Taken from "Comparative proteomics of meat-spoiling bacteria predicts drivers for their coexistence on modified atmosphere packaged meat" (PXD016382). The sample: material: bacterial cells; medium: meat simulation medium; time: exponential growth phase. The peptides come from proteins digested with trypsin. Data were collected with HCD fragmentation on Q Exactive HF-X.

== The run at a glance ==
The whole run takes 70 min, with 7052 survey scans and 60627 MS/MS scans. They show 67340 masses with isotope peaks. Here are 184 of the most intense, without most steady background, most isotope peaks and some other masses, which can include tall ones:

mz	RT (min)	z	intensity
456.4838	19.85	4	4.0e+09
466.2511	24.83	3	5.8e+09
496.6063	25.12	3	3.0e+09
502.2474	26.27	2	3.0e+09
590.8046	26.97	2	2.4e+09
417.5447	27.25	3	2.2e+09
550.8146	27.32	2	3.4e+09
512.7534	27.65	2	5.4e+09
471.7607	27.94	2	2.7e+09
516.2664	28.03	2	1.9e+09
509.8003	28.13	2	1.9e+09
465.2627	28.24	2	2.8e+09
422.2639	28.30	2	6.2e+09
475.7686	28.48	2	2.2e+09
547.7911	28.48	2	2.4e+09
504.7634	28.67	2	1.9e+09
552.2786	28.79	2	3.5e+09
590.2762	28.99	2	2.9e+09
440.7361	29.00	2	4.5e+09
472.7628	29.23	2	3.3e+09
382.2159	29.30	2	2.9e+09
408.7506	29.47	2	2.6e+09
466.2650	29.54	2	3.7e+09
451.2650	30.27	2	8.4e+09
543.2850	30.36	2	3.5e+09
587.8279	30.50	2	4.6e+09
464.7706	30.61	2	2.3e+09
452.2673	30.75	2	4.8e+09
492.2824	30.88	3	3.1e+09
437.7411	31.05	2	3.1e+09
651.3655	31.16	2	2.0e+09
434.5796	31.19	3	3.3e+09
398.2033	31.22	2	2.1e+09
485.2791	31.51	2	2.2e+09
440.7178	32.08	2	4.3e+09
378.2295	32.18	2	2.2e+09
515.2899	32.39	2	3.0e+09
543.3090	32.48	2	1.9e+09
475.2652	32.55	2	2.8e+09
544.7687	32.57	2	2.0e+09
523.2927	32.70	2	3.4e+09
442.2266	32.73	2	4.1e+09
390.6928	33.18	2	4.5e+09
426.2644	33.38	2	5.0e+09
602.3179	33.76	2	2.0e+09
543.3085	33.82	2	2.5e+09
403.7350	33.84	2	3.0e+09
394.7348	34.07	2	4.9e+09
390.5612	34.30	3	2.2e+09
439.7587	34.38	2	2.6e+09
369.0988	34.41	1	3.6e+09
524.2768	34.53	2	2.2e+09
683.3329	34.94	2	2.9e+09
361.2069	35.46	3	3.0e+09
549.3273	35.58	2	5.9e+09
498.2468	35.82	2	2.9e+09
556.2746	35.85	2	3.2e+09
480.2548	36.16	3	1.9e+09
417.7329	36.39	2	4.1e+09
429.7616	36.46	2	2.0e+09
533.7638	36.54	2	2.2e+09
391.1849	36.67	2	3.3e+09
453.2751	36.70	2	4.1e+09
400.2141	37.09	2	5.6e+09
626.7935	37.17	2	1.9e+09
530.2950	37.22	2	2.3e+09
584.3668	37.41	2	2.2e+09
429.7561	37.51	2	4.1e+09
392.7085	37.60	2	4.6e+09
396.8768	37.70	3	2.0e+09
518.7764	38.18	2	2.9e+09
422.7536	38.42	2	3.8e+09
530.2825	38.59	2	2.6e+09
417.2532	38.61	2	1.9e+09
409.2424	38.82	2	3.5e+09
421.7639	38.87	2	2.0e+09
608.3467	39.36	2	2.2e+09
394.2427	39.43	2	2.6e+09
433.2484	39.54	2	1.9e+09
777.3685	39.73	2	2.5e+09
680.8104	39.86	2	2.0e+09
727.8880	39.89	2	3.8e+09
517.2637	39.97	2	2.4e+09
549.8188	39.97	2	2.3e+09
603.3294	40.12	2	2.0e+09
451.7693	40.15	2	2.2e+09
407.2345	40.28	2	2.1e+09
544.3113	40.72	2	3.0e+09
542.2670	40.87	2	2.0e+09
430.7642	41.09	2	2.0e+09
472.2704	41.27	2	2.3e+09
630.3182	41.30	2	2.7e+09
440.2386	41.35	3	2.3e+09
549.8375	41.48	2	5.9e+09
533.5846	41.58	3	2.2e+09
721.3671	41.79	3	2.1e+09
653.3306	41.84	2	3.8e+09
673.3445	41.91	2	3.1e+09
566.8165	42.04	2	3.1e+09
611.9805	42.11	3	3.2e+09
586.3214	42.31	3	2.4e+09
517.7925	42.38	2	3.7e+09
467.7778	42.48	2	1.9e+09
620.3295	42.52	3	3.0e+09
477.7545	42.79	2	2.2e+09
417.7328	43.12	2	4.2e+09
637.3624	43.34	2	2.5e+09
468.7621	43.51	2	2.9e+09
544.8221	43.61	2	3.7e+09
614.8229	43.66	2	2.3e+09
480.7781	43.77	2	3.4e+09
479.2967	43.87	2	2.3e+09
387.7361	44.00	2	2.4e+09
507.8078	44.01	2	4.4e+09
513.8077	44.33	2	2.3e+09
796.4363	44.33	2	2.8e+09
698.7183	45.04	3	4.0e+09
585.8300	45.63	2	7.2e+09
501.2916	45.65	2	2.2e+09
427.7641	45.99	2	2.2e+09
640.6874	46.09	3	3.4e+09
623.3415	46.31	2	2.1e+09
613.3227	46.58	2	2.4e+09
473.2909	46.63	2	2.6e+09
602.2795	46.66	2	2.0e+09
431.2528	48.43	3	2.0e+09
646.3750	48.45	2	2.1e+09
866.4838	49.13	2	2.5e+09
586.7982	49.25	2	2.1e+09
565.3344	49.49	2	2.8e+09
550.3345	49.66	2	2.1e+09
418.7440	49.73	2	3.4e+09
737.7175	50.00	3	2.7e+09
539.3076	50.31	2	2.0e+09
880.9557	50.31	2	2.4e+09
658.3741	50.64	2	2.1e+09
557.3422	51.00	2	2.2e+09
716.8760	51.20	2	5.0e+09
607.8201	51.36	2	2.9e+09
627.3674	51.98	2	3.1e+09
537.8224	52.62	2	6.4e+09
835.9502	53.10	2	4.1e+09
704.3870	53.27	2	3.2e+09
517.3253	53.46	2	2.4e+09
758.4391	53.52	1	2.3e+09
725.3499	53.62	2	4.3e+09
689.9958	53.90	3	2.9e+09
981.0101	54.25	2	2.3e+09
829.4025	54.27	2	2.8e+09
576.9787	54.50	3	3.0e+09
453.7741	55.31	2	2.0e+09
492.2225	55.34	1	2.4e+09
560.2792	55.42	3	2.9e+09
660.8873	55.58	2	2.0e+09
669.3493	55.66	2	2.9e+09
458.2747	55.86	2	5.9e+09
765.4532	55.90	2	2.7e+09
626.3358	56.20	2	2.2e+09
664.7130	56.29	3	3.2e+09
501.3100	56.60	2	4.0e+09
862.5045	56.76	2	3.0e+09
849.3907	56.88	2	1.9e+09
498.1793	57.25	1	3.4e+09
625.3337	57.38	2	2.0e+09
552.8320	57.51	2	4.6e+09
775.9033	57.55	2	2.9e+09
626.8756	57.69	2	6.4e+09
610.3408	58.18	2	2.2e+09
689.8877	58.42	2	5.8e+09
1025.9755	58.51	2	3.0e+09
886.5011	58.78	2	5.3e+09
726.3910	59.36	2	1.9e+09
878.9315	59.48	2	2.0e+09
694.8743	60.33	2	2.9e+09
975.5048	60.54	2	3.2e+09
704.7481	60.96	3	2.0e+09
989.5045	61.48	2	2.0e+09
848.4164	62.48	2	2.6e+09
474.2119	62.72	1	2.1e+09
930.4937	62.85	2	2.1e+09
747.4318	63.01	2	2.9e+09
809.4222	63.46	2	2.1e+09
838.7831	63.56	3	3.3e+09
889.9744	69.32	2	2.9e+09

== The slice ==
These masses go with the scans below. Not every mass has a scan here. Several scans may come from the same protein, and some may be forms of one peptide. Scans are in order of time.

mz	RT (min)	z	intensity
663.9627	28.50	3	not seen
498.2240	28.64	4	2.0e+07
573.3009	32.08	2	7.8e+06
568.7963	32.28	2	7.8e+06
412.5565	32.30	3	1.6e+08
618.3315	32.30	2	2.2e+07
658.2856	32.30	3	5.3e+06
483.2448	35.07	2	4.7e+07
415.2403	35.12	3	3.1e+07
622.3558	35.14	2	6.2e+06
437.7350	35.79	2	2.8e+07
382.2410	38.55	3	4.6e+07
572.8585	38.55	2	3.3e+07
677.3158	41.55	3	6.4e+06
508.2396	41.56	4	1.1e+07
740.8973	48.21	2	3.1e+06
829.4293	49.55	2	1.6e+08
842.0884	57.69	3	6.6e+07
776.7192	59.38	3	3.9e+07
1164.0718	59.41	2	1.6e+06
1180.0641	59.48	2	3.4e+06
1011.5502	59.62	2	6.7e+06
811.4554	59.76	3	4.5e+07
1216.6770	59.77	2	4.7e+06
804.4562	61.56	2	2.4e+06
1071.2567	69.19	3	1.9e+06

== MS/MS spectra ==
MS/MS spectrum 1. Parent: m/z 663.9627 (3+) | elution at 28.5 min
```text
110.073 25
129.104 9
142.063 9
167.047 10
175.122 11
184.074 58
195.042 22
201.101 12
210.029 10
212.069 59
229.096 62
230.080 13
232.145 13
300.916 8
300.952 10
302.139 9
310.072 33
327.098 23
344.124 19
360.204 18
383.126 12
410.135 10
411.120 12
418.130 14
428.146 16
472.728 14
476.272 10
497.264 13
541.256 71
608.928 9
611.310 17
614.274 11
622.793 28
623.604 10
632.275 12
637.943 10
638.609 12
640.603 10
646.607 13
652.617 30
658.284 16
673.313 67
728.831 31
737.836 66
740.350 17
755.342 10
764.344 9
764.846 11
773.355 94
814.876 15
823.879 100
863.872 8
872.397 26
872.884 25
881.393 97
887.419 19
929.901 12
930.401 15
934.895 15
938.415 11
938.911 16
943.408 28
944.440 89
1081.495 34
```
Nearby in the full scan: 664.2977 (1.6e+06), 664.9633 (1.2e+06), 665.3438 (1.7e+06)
Best candidate: NNDTAETYHGFENHQGR
Assignment confidence: 99%
Competing matches: none
Protein: Lipid II isoglutaminyl synthase (glutamine-hydrolyzing) subunit GatD (gatD, A0AB35G1G4)
Matched peaks: 110.073 = imm(H), 175.122 = y1, 201.101 = a2, 212.069 = b2-NH3, 229.096 = b2, 230.080 = int(ND), 232.145 = y2, 302.139 = int(TAE), 327.098 = b3-NH3, 344.124 = b3, 360.204 = y3, 428.146 = b4-NH3, 472.728 = y8^2, 497.264 = y4, 541.256 = y9^2, 611.310 = y5, 614.274 = y10-NH3^2, 622.793 = y10^2, 658.284 = prec-NH3^3, 673.313 = y11^2, 728.831 = y12-H2O^2, 737.836 = y12^2, 740.350 = y6, 764.344 = y13-H2O^2, 764.846 = y13-NH3^2, 773.355 = y13^2, 814.876 = y14-H2O^2, 823.879 = y14^2, 872.884 = y15-NH3^2, 881.393 = y15^2, 887.419 = y7, 929.901 = y16-NH3^2, 930.401 = y16-NH3^2 iso1, 938.415 = y16^2, 938.911 = y16^2 iso1, 944.440 = y8, 1081.495 = y9

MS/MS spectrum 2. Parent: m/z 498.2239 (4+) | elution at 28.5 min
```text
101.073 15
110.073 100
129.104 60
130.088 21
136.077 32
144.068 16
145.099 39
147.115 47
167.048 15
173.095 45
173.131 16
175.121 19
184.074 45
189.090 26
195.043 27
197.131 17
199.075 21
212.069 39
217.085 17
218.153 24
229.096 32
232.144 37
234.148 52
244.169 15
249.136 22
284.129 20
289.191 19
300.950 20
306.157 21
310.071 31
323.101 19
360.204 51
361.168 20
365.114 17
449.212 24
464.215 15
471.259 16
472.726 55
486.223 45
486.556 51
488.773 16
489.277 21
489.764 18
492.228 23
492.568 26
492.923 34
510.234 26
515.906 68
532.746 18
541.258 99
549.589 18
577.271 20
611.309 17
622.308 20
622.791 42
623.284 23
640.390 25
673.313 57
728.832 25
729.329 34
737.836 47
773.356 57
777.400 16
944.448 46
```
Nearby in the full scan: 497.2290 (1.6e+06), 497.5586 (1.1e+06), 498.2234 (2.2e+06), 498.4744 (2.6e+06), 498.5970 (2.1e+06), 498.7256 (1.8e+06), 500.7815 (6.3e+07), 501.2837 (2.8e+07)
The same neutral mass as scan 1, at another charge and at about the same time. Shared peaks include scan 1's y5, y8, y8^2, y9^2, y10^2, y11^2, y12^2 and y13^2.
Best candidate: NNDTAETYHGFENHQGR
Assignment confidence: 99%
Competing matches: none
Protein: Lipid II isoglutaminyl synthase (glutamine-hydrolyzing) subunit GatD (gatD, A0AB35G1G4)
Matched peaks: 101.073 = imm(Q), 110.073 = imm(H), 136.077 = imm(Y), 145.099 = int(TA-CO), 173.095 = int(TA), 175.121 = y1, 189.090 = int(DT-CO), 199.075 = int(DT-H2O), 212.069 = b2-NH3, 217.085 = int(DT), 229.096 = b2, 232.144 = y2, 249.136 = y4^2, 306.157 = y5^2, 360.204 = y3, 449.212 = y11^3, 464.215 = y8-NH3^2, 472.726 = y8^2, 492.228 = y12^3, 515.906 = y13^3, 532.746 = y9-NH3^2, 541.258 = y9^2, 549.589 = y14^3, 611.309 = y5, 622.791 = y10^2, 673.313 = y11^2, 728.832 = y12-H2O^2, 729.329 = y12-NH3^2, 737.836 = y12^2, 773.356 = y13^2, 944.448 = y8

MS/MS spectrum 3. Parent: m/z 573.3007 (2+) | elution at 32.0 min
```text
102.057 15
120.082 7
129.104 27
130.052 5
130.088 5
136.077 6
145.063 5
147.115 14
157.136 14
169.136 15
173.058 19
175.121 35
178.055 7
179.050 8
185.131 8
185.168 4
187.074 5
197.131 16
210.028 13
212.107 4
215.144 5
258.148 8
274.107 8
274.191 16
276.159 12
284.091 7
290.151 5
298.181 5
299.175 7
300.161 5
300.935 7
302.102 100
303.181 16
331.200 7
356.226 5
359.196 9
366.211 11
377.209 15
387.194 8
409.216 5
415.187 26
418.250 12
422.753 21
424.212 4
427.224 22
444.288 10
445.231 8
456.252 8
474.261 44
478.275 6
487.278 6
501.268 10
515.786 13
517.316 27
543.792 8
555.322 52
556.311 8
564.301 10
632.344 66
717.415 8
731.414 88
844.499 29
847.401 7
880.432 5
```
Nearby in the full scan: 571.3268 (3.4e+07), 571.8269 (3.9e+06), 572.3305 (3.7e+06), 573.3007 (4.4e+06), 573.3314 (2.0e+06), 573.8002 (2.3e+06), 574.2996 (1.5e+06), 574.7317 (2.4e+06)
Best candidate: DGEIVDVKDR
Assignment confidence: 99%
Competing matches: none
Protein: DEAD-box ATP-dependent RNA helicase CshB (cshB, A0AB35FYJ9)
Matched peaks: 102.057 = imm(E), 145.063 = a2, 173.058 = b2, 175.121 = y1, 187.074 = int(GE), 274.107 = a3, 284.091 = b3-H2O, 290.151 = y2, 300.161 = int(GEI), 302.102 = b3, 366.211 = y6^2, 387.194 = a4, 415.187 = b4, 418.250 = y3, 422.753 = y7^2, 478.275 = y8-H2O^2, 487.278 = y8^2, 515.786 = y9^2, 517.316 = y4, 564.301 = prec-H2O^2, 632.344 = y5, 731.414 = y6, 844.499 = y7

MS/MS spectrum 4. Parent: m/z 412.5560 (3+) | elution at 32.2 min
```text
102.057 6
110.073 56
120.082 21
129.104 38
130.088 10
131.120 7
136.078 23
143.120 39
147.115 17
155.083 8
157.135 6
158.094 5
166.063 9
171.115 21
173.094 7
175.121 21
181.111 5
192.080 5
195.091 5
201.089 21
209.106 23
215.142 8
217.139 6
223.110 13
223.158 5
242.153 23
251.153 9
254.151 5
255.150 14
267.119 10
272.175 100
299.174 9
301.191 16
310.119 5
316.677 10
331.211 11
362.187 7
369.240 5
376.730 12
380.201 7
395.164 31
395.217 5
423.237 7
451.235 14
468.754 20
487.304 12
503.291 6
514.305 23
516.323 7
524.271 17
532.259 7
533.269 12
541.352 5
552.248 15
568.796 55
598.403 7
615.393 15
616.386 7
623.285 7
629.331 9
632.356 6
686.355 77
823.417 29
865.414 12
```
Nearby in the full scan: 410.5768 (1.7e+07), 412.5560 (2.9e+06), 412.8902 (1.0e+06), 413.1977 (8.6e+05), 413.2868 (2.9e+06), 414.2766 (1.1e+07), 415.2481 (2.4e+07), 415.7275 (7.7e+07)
Best candidate: VAEIHGDIEPR
Assignment confidence: 99%
Competing matches: none
Protein: DEAD-box ATP-dependent RNA helicase CshB (cshB, A0AB35FYJ9)
Matched peaks: 102.057 = imm(E), 110.073 = imm(H), 143.120 = a2, 158.094 = y1-NH3, 171.115 = b2, 173.094 = int(AE-CO), 175.121 = y1, 195.091 = int(HG), 201.089 = int(AE), 223.158 = int(IH-CO), 251.153 = int(IH), 255.150 = y2-NH3, 272.175 = y2, 310.119 = int(HGD), 451.235 = int(AEIH), 468.754 = y8^2, 514.305 = y4, 524.271 = y9-H2O^2, 568.796 = y10^2, 629.331 = y5, 686.355 = y6, 823.417 = y7

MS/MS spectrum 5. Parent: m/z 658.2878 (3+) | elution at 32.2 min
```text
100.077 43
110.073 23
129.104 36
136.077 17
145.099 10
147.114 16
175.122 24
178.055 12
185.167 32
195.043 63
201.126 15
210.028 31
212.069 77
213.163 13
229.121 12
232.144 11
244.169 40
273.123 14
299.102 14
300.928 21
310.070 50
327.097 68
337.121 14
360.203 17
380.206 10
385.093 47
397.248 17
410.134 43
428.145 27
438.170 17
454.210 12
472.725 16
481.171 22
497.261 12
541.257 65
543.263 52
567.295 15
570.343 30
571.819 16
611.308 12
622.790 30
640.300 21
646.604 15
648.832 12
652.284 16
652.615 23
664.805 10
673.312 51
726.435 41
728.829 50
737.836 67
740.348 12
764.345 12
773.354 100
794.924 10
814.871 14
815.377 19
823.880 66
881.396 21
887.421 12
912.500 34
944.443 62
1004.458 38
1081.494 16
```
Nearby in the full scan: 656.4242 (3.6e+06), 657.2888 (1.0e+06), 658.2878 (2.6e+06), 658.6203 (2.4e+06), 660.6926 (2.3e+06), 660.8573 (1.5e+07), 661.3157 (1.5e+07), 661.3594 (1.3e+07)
Best candidate: N(-nh3)NDTAETYHGFENHQGR
Assignment confidence: 35%
Competing matches: NN(-nh3)DTAETYHGFENHQGR (confidence 35%)
These differ only in where the modification sits.
Protein: Lipid II isoglutaminyl synthase (glutamine-hydrolyzing) subunit GatD (gatD, A0AB35G1G4), if the peptide is right
Matched peaks, assuming the first: 110.073 = imm(H), 136.077 = imm(Y), 175.122 = y1, 195.043 = b2-NH3, 212.069 = b2, 232.144 = y2, 299.102 = a3, 310.070 = b3-NH3, 327.097 = b3, 360.203 = y3, 410.134 = b4-H2O, 428.145 = b4, 472.725 = y8^2, 481.171 = b5-H2O, 497.261 = y4, 541.257 = y9^2, 611.308 = y5, 622.790 = y10^2, 652.284 = prec-H2O^3, 652.615 = prec-NH3^3, 664.805 = y11-NH3^2, 673.312 = y11^2, 728.829 = y12-H2O^2, 737.836 = y12^2, 740.348 = y6, 764.345 = y13-H2O^2, 773.354 = y13^2, 814.871 = y14-H2O^2, 815.377 = y14-H2O^2 iso1, 823.880 = y14^2, 881.396 = y15^2, 887.421 = y7, 944.443 = y8, 1081.494 = y9

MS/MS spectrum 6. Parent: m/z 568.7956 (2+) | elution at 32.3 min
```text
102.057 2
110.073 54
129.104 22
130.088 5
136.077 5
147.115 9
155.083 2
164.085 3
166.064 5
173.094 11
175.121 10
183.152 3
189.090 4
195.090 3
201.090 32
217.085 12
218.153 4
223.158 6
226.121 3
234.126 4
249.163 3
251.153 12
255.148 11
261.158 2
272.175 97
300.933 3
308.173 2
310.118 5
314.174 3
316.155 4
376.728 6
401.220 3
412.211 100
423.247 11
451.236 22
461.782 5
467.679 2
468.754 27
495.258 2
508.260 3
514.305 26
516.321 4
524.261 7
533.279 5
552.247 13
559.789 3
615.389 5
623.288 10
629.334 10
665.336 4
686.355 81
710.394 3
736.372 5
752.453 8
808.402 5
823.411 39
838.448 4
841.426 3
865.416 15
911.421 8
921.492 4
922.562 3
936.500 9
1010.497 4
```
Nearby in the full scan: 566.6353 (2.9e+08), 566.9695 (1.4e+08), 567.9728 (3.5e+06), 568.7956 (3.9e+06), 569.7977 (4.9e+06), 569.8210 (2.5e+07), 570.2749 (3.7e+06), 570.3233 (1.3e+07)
Relative to scan 4, this peptide measures about 99.07 Da lighter. The two peak together, so the shorter may have broken off the longer in the ion source. The peaks in common include that scan's y1, y2, y4, y5, y6, y7 and y8^2.
Best candidate: AEIHGDIEPR
Assignment confidence: 99%
Competing matches: none
Protein: DEAD-box ATP-dependent RNA helicase CshB (cshB, A0AB35FYJ9)
Matched peaks: 102.057 = imm(E), 110.073 = imm(H), 173.094 = a2, 175.121 = y1, 195.090 = int(HG), 201.090 = b2, 223.158 = int(IH-CO), 251.153 = int(IH), 255.148 = y2-NH3, 272.175 = y2, 310.118 = int(HGD), 314.174 = b3, 401.220 = y3, 412.211 = y7^2, 451.236 = b4, 468.754 = y8^2, 508.260 = b5, 514.305 = y4, 533.279 = y9^2, 559.789 = prec-H2O^2, 623.288 = b6, 629.334 = y5, 686.355 = y6, 736.372 = b7, 823.411 = y7, 865.416 = b8, 936.500 = y8

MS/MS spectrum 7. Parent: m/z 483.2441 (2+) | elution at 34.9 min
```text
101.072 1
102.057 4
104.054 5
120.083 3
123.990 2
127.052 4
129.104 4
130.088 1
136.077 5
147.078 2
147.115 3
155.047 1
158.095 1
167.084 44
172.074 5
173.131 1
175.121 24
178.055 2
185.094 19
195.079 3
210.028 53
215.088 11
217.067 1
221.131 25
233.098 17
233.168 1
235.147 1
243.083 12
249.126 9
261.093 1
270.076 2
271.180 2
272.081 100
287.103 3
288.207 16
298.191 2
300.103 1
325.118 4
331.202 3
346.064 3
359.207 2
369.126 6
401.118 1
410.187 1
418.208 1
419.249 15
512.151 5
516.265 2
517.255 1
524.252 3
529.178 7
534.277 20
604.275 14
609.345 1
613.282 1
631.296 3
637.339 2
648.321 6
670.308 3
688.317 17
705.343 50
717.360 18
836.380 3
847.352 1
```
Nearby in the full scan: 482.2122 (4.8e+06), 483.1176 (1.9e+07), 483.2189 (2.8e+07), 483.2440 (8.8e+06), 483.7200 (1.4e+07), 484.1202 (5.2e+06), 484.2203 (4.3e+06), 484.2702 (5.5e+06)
Best candidate: TFLGENER
Assignment confidence: 98%
Competing matches: none
Protein: Lipid II isoglutaminyl synthase (glutamine-hydrolyzing) subunit GatD (gatD, A0AB35G1G4)
Matched peaks: 102.057 = imm(E), 120.083 = imm(F), 158.095 = y1-NH3, 175.121 = y1, 221.131 = a2, 249.126 = b2, 418.208 = y3, 604.275 = y5, 717.360 = y6
Likely also present: EMGNDMIR [z=2] - 261.093 = b2, 288.207 = y2, 419.249 = y3, 534.277 = y4, 648.321 = y5, 705.343 = y6, 836.380 = y7

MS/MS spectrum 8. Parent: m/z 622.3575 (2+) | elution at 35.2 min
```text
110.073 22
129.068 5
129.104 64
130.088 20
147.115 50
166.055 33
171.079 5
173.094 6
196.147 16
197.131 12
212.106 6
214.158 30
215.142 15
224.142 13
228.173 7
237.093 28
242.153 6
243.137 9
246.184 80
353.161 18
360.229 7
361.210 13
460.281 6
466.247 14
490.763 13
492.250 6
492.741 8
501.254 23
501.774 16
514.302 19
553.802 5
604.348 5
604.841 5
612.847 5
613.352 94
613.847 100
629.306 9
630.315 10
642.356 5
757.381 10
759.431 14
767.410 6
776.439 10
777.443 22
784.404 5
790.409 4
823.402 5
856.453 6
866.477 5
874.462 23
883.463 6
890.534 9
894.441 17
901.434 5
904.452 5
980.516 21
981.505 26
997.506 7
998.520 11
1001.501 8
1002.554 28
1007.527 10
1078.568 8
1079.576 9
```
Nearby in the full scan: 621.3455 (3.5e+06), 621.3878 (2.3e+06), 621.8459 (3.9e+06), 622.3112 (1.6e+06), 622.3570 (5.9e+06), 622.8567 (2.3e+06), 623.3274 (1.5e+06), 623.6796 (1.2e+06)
Best candidate: QIKDGEIVDVK
Assignment confidence: 99%
Competing matches: none
Protein: DEAD-box ATP-dependent RNA helicase CshB (cshB, A0AB35FYJ9)
Matched peaks: 129.104 = y1-H2O, 130.088 = y1-NH3, 147.115 = y1, 214.158 = a2, 215.142 = int(EI-CO), 224.142 = b2-H2O, 228.173 = y2-H2O, 242.153 = b2, 243.137 = int(EI), 246.184 = y2, 361.210 = y3, 460.281 = y4, 490.763 = b9-H2O^2, 501.774 = y9^2, 613.352 = prec-H2O^2, 613.847 = prec-NH3^2, 759.431 = y7, 767.410 = b7-NH3, 856.453 = y8-H2O, 866.477 = b8-NH3, 874.462 = y8, 980.516 = b9-H2O, 981.505 = b9-NH3, 998.520 = b9, 1002.554 = y9, 1079.576 = b10-H2O

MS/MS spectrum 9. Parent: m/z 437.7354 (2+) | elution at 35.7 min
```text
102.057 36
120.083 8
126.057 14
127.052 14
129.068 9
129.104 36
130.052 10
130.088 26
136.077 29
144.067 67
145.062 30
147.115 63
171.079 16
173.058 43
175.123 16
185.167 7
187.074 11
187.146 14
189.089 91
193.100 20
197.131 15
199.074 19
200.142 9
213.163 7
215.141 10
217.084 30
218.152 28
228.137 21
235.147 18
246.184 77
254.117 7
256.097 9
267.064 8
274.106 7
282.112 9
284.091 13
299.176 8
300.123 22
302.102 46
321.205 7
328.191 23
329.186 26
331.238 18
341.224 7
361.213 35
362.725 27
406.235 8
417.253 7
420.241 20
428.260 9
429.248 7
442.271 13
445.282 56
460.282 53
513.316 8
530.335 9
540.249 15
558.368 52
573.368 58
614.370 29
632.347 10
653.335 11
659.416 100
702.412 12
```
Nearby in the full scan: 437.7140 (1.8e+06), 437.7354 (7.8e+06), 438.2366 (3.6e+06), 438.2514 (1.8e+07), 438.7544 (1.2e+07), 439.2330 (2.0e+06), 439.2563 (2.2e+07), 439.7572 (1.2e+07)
Relative to scan 3, this peptide measures about 271.13 Da lighter. Shared peaks include that scan's b2 and b3. Moved by the same mass: that scan's y3 to 147.115 (y1 here), y4 to 246.184 (y2 here), y5 to 361.213 (y3 here), y6 to 460.282 (y4 here), y7 to 573.368 (y5 here).
Best candidate: DGEIVDVK
Assignment confidence: 99%
Competing matches: none
Protein: DEAD-box ATP-dependent RNA helicase CshB (cshB, A0AB35FYJ9)
Matched peaks: 102.057 = imm(E), 129.104 = y1-H2O, 130.088 = y1-NH3, 145.062 = a2, 147.115 = y1, 173.058 = b2, 246.184 = y2, 274.106 = a3, 284.091 = b3-H2O, 302.102 = b3, 328.191 = int(IVD), 361.213 = y3, 442.271 = y4-H2O, 460.282 = y4, 573.368 = y5, 702.412 = y6

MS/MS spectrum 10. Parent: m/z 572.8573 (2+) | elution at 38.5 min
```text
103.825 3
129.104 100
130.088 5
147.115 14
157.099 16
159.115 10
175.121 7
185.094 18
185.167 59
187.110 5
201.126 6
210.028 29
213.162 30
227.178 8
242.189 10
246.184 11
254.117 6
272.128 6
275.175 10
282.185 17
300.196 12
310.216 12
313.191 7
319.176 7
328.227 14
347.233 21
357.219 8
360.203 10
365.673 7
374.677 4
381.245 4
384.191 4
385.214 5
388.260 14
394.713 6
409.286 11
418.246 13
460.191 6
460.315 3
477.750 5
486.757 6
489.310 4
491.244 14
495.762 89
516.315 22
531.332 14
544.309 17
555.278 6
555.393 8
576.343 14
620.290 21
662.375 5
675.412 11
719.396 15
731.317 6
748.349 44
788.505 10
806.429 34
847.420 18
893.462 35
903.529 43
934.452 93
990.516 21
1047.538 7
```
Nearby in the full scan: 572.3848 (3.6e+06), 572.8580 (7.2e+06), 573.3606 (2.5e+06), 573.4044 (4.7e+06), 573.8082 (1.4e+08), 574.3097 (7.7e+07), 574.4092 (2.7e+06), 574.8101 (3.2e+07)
Best candidate: IKDLVSTGALK
Assignment confidence: 90%
Competing matches: none
Protein: DEAD-box ATP-dependent RNA helicase CshB (cshB, A0AB35FYJ9)
Matched peaks: 129.104 = y1-H2O, 130.088 = y1-NH3, 147.115 = y1, 242.189 = b2, 357.219 = b3, 388.260 = y4, 489.310 = y5, 516.315 = y10^2, 576.343 = y6, 675.412 = y7, 788.505 = y8, 903.529 = y9
Likely also present: GVPSSGMIVSGR [z=2] - 157.099 = b2, 175.121 = y1, 319.176 = y3, 418.246 = y4, 531.332 = y5, 662.375 = y6, 719.396 = y7, 806.429 = y8, 893.462 = y9, 990.516 = y10

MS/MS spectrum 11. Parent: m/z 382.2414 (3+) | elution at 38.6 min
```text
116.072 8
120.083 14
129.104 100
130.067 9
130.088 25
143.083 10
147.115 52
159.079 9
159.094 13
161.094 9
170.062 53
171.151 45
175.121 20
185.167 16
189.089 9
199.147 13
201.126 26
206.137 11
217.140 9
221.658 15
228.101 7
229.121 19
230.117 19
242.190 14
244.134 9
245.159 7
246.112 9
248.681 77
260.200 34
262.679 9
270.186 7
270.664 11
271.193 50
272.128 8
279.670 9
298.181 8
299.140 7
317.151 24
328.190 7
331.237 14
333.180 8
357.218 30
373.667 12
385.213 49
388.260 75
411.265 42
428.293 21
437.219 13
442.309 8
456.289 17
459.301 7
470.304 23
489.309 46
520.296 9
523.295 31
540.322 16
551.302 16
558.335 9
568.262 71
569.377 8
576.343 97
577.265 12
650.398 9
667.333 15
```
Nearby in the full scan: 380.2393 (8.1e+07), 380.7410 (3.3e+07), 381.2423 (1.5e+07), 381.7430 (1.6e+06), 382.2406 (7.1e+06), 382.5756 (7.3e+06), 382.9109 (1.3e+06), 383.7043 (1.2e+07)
The same neutral mass as scan 10, in a different charge state and at about the same time. Shared peaks include scan 10's b2, b3, y1, y4, y5 and y6.
Best candidate: IKDLVSTGALK
Assignment confidence: 99%
Competing matches: none
Protein: DEAD-box ATP-dependent RNA helicase CshB (cshB, A0AB35FYJ9)
Matched peaks: 129.104 = y1-H2O, 130.088 = y1-NH3, 147.115 = y1, 228.101 = int(STG-H2O), 230.117 = int(TGA), 242.190 = b2, 245.159 = y5^2, 246.112 = int(STG), 260.200 = y2, 279.670 = y6-H2O^2, 317.151 = int(STGA), 328.190 = int(DLV), 331.237 = y3, 357.218 = b3, 388.260 = y4, 442.309 = a4, 456.289 = int(KDLV), 470.304 = b4, 489.309 = y5, 558.335 = y6-H2O, 569.377 = b5, 576.343 = y6

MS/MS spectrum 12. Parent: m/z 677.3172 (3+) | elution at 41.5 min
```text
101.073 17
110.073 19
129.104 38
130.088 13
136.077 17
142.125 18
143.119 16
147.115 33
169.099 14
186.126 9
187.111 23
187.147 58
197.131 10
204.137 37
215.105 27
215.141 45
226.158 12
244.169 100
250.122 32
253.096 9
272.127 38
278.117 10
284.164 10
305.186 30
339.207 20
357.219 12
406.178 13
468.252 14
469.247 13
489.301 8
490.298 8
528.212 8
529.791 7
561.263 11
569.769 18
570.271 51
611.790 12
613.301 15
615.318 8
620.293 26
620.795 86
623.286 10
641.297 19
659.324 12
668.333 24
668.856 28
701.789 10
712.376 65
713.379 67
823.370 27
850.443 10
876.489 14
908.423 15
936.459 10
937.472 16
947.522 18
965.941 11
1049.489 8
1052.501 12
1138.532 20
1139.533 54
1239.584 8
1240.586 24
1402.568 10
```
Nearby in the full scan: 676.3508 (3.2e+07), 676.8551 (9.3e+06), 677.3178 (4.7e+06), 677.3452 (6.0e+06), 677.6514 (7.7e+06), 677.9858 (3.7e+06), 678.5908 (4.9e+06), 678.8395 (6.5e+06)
Best candidate: VDGIGVMDHYTTNMHDPK
Assignment confidence: 90%
Competing matches: none
Protein: Lipid II isoglutaminyl synthase (glutamine-hydrolyzing) subunit GatD (gatD, A0AB35G1G4)
Matched peaks: 110.073 = imm(H), 129.104 = y1-H2O, 130.088 = y1-NH3, 136.077 = imm(Y), 147.115 = y1, 187.111 = a2, 215.105 = b2, 226.158 = y2-H2O, 244.169 = y2, 272.127 = b3, 823.370 = y14^2, 908.423 = y16^2, 965.941 = y17^2

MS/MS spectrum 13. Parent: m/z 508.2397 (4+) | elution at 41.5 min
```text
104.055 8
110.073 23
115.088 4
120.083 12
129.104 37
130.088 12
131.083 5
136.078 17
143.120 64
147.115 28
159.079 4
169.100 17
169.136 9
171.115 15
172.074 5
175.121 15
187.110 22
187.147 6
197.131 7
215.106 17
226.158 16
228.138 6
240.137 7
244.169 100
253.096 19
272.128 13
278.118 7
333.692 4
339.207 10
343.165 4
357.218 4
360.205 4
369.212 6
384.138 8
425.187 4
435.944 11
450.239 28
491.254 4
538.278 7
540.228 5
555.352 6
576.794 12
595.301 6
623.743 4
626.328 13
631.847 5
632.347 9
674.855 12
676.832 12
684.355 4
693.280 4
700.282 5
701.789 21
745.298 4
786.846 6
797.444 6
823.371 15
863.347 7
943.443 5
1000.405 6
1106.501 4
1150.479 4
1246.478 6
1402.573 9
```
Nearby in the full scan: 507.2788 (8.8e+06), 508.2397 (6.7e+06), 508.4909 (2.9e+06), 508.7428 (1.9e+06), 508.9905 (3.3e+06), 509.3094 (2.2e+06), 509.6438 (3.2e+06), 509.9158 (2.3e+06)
Same neutral mass as scan 12, in a different charge state and at about the same time. Recurring here: scan 12's b2, b3, y1, y2 and y14^2.
Best candidate: VDGIGVMDHYTTNMHDPK
Assignment confidence: 90%
Competing matches: none
Protein: Lipid II isoglutaminyl synthase (glutamine-hydrolyzing) subunit GatD (gatD, A0AB35G1G4)
Matched peaks: 104.055 = imm(M), 110.073 = imm(H), 129.104 = y1-H2O, 130.088 = y1-NH3, 136.078 = imm(Y), 147.115 = y1, 187.110 = a2, 215.106 = b2, 226.158 = y2-H2O, 228.138 = int(GIG), 244.169 = y2, 272.128 = b3, 343.165 = int(DGIG), 384.138 = int(MDH), 823.371 = y14^2, 943.443 = y8, 1106.501 = y9

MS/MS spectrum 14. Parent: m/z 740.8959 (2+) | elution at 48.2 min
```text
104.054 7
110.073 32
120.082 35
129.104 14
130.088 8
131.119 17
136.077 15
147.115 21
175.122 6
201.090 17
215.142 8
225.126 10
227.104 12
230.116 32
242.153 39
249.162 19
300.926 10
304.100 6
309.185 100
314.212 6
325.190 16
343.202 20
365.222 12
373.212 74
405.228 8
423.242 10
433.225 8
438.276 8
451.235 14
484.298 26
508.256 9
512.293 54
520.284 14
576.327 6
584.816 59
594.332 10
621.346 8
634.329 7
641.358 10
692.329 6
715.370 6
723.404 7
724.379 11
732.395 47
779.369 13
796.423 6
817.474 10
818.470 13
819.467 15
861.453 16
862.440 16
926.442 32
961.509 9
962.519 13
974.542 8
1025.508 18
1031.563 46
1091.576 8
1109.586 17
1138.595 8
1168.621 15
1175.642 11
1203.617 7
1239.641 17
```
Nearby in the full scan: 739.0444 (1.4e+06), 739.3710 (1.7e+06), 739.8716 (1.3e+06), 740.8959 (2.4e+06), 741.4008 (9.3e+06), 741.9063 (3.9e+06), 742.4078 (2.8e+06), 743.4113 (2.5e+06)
Best candidate: LQTLVFSATM(ox)PEK
Assignment confidence: 99%
Competing matches: none
Protein: DEAD-box ATP-dependent RNA helicase CshB (cshB, A0AB35FYJ9)
Matched peaks: 104.054 = imm(M), 120.082 = imm(F), 129.104 = y1-H2O, 130.088 = y1-NH3, 147.115 = y1, 225.126 = b2-NH3, 242.153 = b2, 314.212 = int(TLV), 325.190 = b3-H2O, 343.202 = b3, 373.212 = y3, 438.276 = b4-H2O, 715.370 = y7-CH4SO, 779.369 = y7, 862.440 = y8-CH4SO, 926.442 = y8, 961.509 = y9-CH4SO, 1025.508 = y9, 1138.595 = y10, 1175.642 = y11-CH4SO, 1239.641 = y11
Likely also present: EALHGINLNFPEK [z=2] - 201.090 = b2, 451.235 = b4, 508.256 = b5, 520.284 = y4, 621.346 = b6, 634.329 = y5, 861.453 = y7, 962.519 = b9, 974.542 = y8, 1031.563 = y9, 1109.586 = b10, 1168.621 = y10

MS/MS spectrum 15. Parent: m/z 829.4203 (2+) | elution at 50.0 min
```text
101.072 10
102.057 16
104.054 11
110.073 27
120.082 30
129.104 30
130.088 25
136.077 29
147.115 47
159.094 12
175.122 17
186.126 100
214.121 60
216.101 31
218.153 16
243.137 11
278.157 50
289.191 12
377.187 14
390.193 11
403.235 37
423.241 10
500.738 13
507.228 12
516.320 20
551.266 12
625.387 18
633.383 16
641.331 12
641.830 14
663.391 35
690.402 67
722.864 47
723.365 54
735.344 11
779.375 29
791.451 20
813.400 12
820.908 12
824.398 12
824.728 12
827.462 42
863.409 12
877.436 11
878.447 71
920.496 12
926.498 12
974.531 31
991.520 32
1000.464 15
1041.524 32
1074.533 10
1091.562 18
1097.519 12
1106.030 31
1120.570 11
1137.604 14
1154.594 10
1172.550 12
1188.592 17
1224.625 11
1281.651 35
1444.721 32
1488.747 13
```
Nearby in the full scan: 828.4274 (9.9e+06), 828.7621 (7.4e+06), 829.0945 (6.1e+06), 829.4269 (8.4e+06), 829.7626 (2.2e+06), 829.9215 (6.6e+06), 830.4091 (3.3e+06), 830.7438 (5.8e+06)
Best candidate: NVYGSYFHGPIFTR
Assignment confidence: 99%
Competing matches: none
Protein: Lipid II isoglutaminyl synthase (glutamine-hydrolyzing) subunit GatD (gatD, A0AB35G1G4)
Matched peaks: 110.073 = imm(H), 120.082 = imm(F), 136.077 = imm(Y), 175.122 = y1, 186.126 = a2, 214.121 = b2, 377.187 = b3, 423.241 = y3, 633.383 = y5, 641.331 = y11^2, 641.830 = y11^2 iso1, 690.402 = y6, 722.864 = y12^2, 723.365 = y12^2 iso1, 820.908 = prec-NH3^2, 827.462 = y7, 974.531 = y8, 1120.570 = y9-NH3, 1137.604 = y9, 1224.625 = y10, 1281.651 = y11, 1444.721 = y12

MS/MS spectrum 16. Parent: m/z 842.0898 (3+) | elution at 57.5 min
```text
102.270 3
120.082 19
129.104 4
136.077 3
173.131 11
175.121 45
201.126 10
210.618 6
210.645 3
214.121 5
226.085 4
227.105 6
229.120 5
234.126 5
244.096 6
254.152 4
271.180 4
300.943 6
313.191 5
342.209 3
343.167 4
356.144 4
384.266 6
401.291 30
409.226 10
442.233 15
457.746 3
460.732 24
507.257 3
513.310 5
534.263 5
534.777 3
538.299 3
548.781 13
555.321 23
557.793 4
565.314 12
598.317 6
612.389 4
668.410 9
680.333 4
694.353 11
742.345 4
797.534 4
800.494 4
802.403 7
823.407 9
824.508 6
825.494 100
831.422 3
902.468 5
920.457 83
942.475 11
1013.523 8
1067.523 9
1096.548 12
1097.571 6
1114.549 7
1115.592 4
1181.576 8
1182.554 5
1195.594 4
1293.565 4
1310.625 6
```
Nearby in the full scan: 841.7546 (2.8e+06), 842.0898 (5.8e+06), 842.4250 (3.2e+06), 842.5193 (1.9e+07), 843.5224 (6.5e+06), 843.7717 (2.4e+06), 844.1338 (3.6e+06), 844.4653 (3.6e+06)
Best candidate: unknown

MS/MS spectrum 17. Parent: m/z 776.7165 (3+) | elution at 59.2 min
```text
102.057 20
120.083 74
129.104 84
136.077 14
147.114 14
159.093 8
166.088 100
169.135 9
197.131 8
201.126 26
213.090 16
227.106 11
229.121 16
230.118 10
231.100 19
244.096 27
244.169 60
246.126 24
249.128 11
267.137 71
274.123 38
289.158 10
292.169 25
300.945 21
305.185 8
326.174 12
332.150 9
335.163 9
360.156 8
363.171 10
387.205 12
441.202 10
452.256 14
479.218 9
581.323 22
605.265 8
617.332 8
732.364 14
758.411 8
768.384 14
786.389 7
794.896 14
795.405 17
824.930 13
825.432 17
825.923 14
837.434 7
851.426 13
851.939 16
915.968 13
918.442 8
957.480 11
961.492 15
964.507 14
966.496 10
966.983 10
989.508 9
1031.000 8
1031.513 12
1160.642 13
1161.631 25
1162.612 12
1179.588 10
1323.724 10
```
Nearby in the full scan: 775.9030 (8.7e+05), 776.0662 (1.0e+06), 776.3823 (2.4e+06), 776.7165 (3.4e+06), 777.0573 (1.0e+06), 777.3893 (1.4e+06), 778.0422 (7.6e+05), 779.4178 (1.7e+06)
Best candidate: KYPEVDWADKLDQIETETF with an M+1 precursor
Assignment confidence: 90%
Competing matches: none
Protein: Lipid II isoglutaminyl synthase (glutamine-hydrolyzing) subunit GatD (gatD, A0AB35G1G4)
Matched peaks: 102.057 = imm(E), 120.083 = imm(F), 136.077 = imm(Y), 159.093 = imm(W), 166.088 = y1, 249.128 = y2-H2O, 267.137 = y2, 292.169 = b2, 326.174 = int(PEV), 332.150 = int(TET), 441.202 = int(PEVD), 479.218 = y4-H2O, 617.332 = b5, 732.364 = b6, 786.389 = b13-NH3^2, 794.896 = b13^2, 795.405 = b13^2 iso1, 851.426 = b14^2, 915.968 = b15^2, 918.442 = b7, 957.480 = b16-H2O^2, 966.496 = b16^2, 1031.000 = b17^2

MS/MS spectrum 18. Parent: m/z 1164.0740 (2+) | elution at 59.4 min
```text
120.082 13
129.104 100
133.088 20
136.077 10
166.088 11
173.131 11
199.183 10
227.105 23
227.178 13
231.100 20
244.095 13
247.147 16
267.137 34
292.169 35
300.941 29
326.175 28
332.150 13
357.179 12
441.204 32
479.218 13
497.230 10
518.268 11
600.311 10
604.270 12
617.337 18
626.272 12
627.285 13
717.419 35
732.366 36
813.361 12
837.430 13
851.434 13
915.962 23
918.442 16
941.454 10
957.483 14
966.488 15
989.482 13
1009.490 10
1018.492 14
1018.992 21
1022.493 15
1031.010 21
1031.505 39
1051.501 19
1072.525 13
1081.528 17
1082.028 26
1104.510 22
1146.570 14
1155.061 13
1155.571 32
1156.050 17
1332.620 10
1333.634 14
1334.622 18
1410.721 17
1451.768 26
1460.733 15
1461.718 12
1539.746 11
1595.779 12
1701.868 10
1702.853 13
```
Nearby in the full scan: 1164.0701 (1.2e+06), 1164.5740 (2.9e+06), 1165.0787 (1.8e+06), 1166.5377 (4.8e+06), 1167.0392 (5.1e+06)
Best candidate: KYPEVDWADKLDQIETETF
Assignment confidence: 99%
Competing matches: none
Protein: Lipid II isoglutaminyl synthase (glutamine-hydrolyzing) subunit GatD (gatD, A0AB35G1G4)
Matched peaks: 120.082 = imm(F), 136.077 = imm(Y), 166.088 = y1, 267.137 = y2, 292.169 = b2, 326.175 = int(PEV), 332.150 = int(TET), 357.179 = int(LDQ), 441.204 = int(PEVD), 479.218 = y4-H2O, 497.230 = y4, 518.268 = b4, 600.311 = b5-NH3, 617.337 = b5, 626.272 = y5, 627.285 = int(PEVDW), 732.366 = b6, 851.434 = b14^2, 915.962 = b15^2, 918.442 = b7, 957.483 = b16-H2O^2, 966.488 = b16^2, 989.482 = b8, 1009.490 = y17-H2O^2, 1018.492 = y17^2, 1018.992 = y17^2 iso1, 1022.493 = b17-NH3^2, 1031.010 = b17^2, 1031.505 = b17^2 iso1, 1072.525 = b18-H2O^2, 1081.528 = b18^2, 1082.028 = b18^2 iso1, 1104.510 = b9, 1155.061 = prec-H2O^2, 1155.571 = prec-NH3^2, 1460.733 = b12, 1595.779 = y13, 1701.868 = b14

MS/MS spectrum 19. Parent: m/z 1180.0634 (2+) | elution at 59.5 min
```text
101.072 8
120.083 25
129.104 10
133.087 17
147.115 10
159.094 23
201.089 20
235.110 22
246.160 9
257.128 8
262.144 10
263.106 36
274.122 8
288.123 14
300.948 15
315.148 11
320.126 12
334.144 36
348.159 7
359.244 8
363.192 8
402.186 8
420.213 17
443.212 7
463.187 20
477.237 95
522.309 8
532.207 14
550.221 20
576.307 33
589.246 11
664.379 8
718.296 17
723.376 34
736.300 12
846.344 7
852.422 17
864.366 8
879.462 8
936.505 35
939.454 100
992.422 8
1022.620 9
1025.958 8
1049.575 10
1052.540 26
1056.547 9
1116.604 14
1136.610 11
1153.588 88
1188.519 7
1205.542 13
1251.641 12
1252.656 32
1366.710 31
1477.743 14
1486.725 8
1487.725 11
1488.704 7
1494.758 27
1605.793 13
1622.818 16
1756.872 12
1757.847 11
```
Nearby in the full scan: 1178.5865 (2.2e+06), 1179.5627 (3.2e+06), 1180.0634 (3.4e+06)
Best candidate: DFAESWQQNVTISEFVGGTDK with an M+1 precursor
Assignment confidence: 99%
Competing matches: none
Protein: DEAD-box ATP-dependent RNA helicase CshB (cshB, A0AB35FYJ9)
Matched peaks: 101.072 = imm(Q), 120.083 = imm(F), 129.104 = y1-H2O, 147.115 = y1, 159.094 = imm(W), 201.089 = int(AE), 235.110 = a2, 257.128 = int(QQ), 262.144 = y2, 263.106 = b2, 274.122 = int(SW), 288.123 = int(AES), 315.148 = int(WQ), 334.144 = b3, 348.159 = int(FAE), 363.192 = y3, 420.213 = y4, 443.212 = int(WQQ), 463.187 = b4, 477.237 = y5, 532.207 = b5-H2O, 550.221 = b5, 576.307 = y6, 718.296 = b6-H2O, 723.376 = y7, 736.300 = b6, 846.344 = b7-H2O, 852.422 = y8, 864.366 = b7, 939.454 = y9, 992.422 = b8, 1052.540 = y10, 1153.588 = y11, 1188.519 = b10-NH3, 1205.542 = b10, 1252.656 = y12, 1366.710 = y13, 1477.743 = y14-NH3, 1488.704 = b13-H2O, 1494.758 = y14, 1605.793 = y15-NH3, 1622.818 = y15

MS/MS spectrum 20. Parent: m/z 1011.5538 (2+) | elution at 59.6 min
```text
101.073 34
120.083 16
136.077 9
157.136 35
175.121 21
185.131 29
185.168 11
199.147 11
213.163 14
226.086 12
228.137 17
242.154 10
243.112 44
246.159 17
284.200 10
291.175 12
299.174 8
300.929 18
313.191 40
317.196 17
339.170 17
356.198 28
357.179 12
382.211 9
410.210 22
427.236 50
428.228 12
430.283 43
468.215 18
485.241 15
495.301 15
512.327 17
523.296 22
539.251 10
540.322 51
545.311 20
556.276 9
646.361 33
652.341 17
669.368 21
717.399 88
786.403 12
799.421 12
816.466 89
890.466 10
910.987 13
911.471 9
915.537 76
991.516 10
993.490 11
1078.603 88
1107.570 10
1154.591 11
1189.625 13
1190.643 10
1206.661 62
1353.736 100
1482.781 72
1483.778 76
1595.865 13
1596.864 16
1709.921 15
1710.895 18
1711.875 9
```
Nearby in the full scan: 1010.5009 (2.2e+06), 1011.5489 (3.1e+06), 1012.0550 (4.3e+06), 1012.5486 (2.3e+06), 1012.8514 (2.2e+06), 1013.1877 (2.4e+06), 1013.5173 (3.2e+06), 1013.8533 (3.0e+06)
Best candidate: AIQNLEFQYVVATDLAAR
Assignment confidence: 99%
Competing matches: none
Protein: DEAD-box ATP-dependent RNA helicase CshB (cshB, A0AB35FYJ9)
Matched peaks: 101.073 = imm(Q), 120.083 = imm(F), 136.077 = imm(Y), 157.136 = a2, 175.121 = y1, 185.131 = b2, 199.147 = int(VV), 228.137 = int(NL), 242.154 = int(IQ), 243.112 = int(QN), 246.159 = y2, 313.191 = b3, 317.196 = y3, 339.170 = int(NLE-H2O), 356.198 = int(IQN), 357.179 = int(NLE), 410.210 = b4-NH3, 427.236 = b4, 430.283 = y4, 485.241 = int(QNLE), 512.327 = a5, 523.296 = b5-NH3, 540.322 = b5, 545.311 = y5, 646.361 = y6, 652.341 = b6-NH3, 669.368 = b6, 717.399 = y7, 816.466 = y8, 915.537 = y9, 1078.603 = y10, 1107.570 = b9, 1206.661 = y11, 1353.736 = y12, 1482.781 = y13, 1483.778 = y13 iso1, 1595.865 = y14, 1596.864 = y14 iso1, 1709.921 = y15

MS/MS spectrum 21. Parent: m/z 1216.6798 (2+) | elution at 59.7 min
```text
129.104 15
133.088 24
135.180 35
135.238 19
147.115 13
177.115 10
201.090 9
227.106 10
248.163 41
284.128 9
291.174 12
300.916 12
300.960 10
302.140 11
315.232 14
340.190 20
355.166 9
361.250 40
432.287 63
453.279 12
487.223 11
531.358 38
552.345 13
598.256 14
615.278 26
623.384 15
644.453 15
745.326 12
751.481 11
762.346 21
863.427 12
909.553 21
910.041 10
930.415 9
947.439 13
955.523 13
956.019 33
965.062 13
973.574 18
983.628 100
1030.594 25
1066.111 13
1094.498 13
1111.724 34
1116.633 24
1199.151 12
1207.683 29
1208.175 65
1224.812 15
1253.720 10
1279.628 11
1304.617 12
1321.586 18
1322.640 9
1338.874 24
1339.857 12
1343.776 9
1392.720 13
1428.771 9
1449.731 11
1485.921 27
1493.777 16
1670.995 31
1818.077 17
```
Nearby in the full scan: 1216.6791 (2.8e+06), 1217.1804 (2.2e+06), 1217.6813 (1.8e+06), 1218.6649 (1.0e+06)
Best candidate: AETANQFGQFNLKPEIIVALTK
Assignment confidence: 99%
Competing matches: none
Protein: DEAD-box ATP-dependent RNA helicase CshB (cshB, A0AB35FYJ9)
Matched peaks: 129.104 = y1-H2O, 147.115 = y1, 201.090 = b2, 227.106 = int(PE), 248.163 = y2, 284.128 = b3-H2O, 302.140 = b3, 340.190 = int(PEI), 355.166 = b4-H2O, 361.250 = y3, 432.287 = y4, 453.279 = int(PEII), 487.223 = b5, 531.358 = y5, 552.345 = int(PEIIV), 598.256 = b6-NH3, 615.278 = b6, 623.384 = int(PEIIVA), 745.326 = b7-NH3, 762.346 = b7, 930.415 = b9-NH3, 947.439 = b9, 965.062 = y17-NH3^2, 973.574 = y17^2, 983.628 = y9, 1030.594 = y18^2, 1066.111 = y19^2, 1094.498 = b10, 1111.724 = y10, 1116.633 = y20^2, 1207.683 = prec-H2O^2, 1208.175 = prec-NH3^2, 1224.812 = y11, 1304.617 = b12-NH3, 1449.731 = b13, 1485.921 = y13, 1670.995 = y15, 1818.077 = y16

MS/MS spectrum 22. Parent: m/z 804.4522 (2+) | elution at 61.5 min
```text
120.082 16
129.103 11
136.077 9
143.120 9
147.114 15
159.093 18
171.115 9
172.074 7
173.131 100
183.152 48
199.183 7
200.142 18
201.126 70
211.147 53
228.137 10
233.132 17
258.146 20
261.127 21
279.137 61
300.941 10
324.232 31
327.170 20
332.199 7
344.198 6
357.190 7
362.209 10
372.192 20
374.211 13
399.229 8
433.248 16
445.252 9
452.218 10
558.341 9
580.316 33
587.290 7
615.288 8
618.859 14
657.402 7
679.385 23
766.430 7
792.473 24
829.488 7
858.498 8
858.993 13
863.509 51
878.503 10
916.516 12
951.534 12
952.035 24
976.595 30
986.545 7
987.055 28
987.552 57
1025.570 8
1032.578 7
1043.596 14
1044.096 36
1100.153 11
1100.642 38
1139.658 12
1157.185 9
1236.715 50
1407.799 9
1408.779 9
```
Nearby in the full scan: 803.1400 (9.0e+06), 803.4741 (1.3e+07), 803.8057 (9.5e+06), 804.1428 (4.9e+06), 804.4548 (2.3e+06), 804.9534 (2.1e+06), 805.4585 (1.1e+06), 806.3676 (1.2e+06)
Best candidate: SIGNPYLALVFANTK
Assignment confidence: 99%
Competing matches: none
Protein: DEAD-box ATP-dependent RNA helicase CshB (cshB, A0AB35FYJ9)
Matched peaks: 120.082 = imm(F), 129.103 = y1-H2O, 136.077 = imm(Y), 143.120 = int(IG-CO), 147.114 = y1, 171.115 = int(IG), 172.074 = int(GN), 173.131 = a2, 201.126 = b2, 233.132 = int(PY-CO), 258.146 = b3, 261.127 = int(PY), 344.198 = y3-H2O, 362.209 = y3, 372.192 = b4, 374.211 = int(PYL), 433.248 = y4, 445.252 = int(PYLA), 452.218 = b5-NH3, 580.316 = y5, 615.288 = b6-NH3, 618.859 = y11^2, 657.402 = int(PYLALV), 679.385 = y6, 792.473 = y7, 863.509 = y8, 976.595 = y9, 1139.658 = y10, 1236.715 = y11

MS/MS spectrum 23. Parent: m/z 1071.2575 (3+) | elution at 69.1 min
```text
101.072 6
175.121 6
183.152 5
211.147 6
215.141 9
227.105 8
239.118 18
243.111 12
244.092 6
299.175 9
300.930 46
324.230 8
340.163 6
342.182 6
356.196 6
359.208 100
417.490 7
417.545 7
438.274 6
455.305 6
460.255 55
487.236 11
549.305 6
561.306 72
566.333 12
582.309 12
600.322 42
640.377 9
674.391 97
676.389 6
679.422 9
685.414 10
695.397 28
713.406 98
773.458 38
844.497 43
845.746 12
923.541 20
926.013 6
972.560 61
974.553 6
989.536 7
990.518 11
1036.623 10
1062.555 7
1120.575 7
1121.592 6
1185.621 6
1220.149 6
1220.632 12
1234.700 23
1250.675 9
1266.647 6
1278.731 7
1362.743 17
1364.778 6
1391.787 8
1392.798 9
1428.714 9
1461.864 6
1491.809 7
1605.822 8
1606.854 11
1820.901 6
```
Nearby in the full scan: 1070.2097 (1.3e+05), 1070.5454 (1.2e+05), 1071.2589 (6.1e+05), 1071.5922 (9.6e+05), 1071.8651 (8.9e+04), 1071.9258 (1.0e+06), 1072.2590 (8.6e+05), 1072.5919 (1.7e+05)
Best candidate: THTFLIPILNQLSQNEQYVQAVITTPSR
Assignment confidence: 99%
Competing matches: none
Protein: DEAD-box ATP-dependent RNA helicase CshB (cshB, A0AB35FYJ9)
Matched peaks: 101.072 = imm(Q), 175.121 = y1, 183.152 = int(IP-CO), 211.147 = int(IP), 215.141 = int(IT), 239.118 = b2, 243.111 = int(NQ), 299.175 = int(VQA), 324.230 = int(LIP), 340.163 = b3, 342.182 = y3-NH3, 356.196 = int(LNQ), 359.208 = y3, 438.274 = int(PILN), 460.255 = y4, 487.236 = b4, 561.306 = y5, 566.333 = int(PILNQ), 582.309 = b5-H2O, 600.322 = b5, 674.391 = y6, 679.422 = int(PILNQL), 685.414 = a6, 695.397 = b6-H2O, 713.406 = b6, 773.458 = y7, 844.497 = y8, 923.541 = b8, 972.560 = y9, 989.536 = b17^2, 1036.623 = b9, 1062.555 = b18-NH3^2, 1220.149 = b21^2, 1234.700 = y11, 1278.731 = b11, 1362.743 = y12, 1491.809 = y13, 1605.822 = y14, 1820.901 = y16

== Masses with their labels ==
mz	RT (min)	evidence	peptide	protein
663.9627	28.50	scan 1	NNDTAETYHGFENHQGR	gatD
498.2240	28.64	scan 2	NNDTAETYHGFENHQGR	gatD
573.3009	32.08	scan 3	DGEIVDVKDR	cshB
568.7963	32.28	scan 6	AEIHGDIEPR	cshB
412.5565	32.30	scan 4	VAEIHGDIEPR	cshB
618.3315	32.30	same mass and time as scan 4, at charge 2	VAEIHGDIEPR	cshB
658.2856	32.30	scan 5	N(-nh3)NDTAETYHGFENHQGR (only a guess)	gatD, if the peptide is right
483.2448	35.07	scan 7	TFLGENER	gatD
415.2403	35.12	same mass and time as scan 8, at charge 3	QIKDGEIVDVK	cshB
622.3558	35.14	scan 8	QIKDGEIVDVK	cshB
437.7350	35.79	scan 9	DGEIVDVK	cshB
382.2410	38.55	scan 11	IKDLVSTGALK	cshB
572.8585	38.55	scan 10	IKDLVSTGALK	cshB
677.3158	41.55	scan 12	VDGIGVMDHYTTNMHDPK	gatD
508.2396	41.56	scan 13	VDGIGVMDHYTTNMHDPK	gatD
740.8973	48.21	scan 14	LQTLVFSATM(ox)PEK	cshB
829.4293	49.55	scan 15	NVYGSYFHGPIFTR	gatD
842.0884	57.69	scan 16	unknown	-
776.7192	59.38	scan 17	KYPEVDWADKLDQIETETF with an M+1 precursor	gatD
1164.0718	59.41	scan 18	KYPEVDWADKLDQIETETF	gatD
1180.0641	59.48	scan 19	DFAESWQQNVTISEFVGGTDK with an M+1 precursor	cshB
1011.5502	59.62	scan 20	AIQNLEFQYVVATDLAAR	cshB
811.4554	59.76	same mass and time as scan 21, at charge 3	AETANQFGQFNLKPEIIVALTK	cshB
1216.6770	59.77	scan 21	AETANQFGQFNLKPEIIVALTK	cshB
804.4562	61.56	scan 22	SIGNPYLALVFANTK	cshB
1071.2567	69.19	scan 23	THTFLIPILNQLSQNEQYVQAVITTPSR	cshB

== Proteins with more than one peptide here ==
- Scans 1, 2, 7, 12, 13, 15, 17 and 18: 5 peptides of Lipid II isoglutaminyl synthase (glutamine-hydrolyzing) subunit GatD (gatD, A0AB35G1G4). These scans cover residues 114-131, 148-172, 196-209 and 225-243 of its 243 residues. Scan 5 may belong here too.
- Scans 3, 4, 6, 8, 9, 10, 11, 14, 19, 20, 21, 22 and 23: 12 peptides of DEAD-box ATP-dependent RNA helicase CshB (cshB, A0AB35FYJ9). These scans cover residues 2-23, 57-84, 96-116, 138-148, 183-195, 243-257, 274-284, 292-309 and 373-385 of its 454 residues.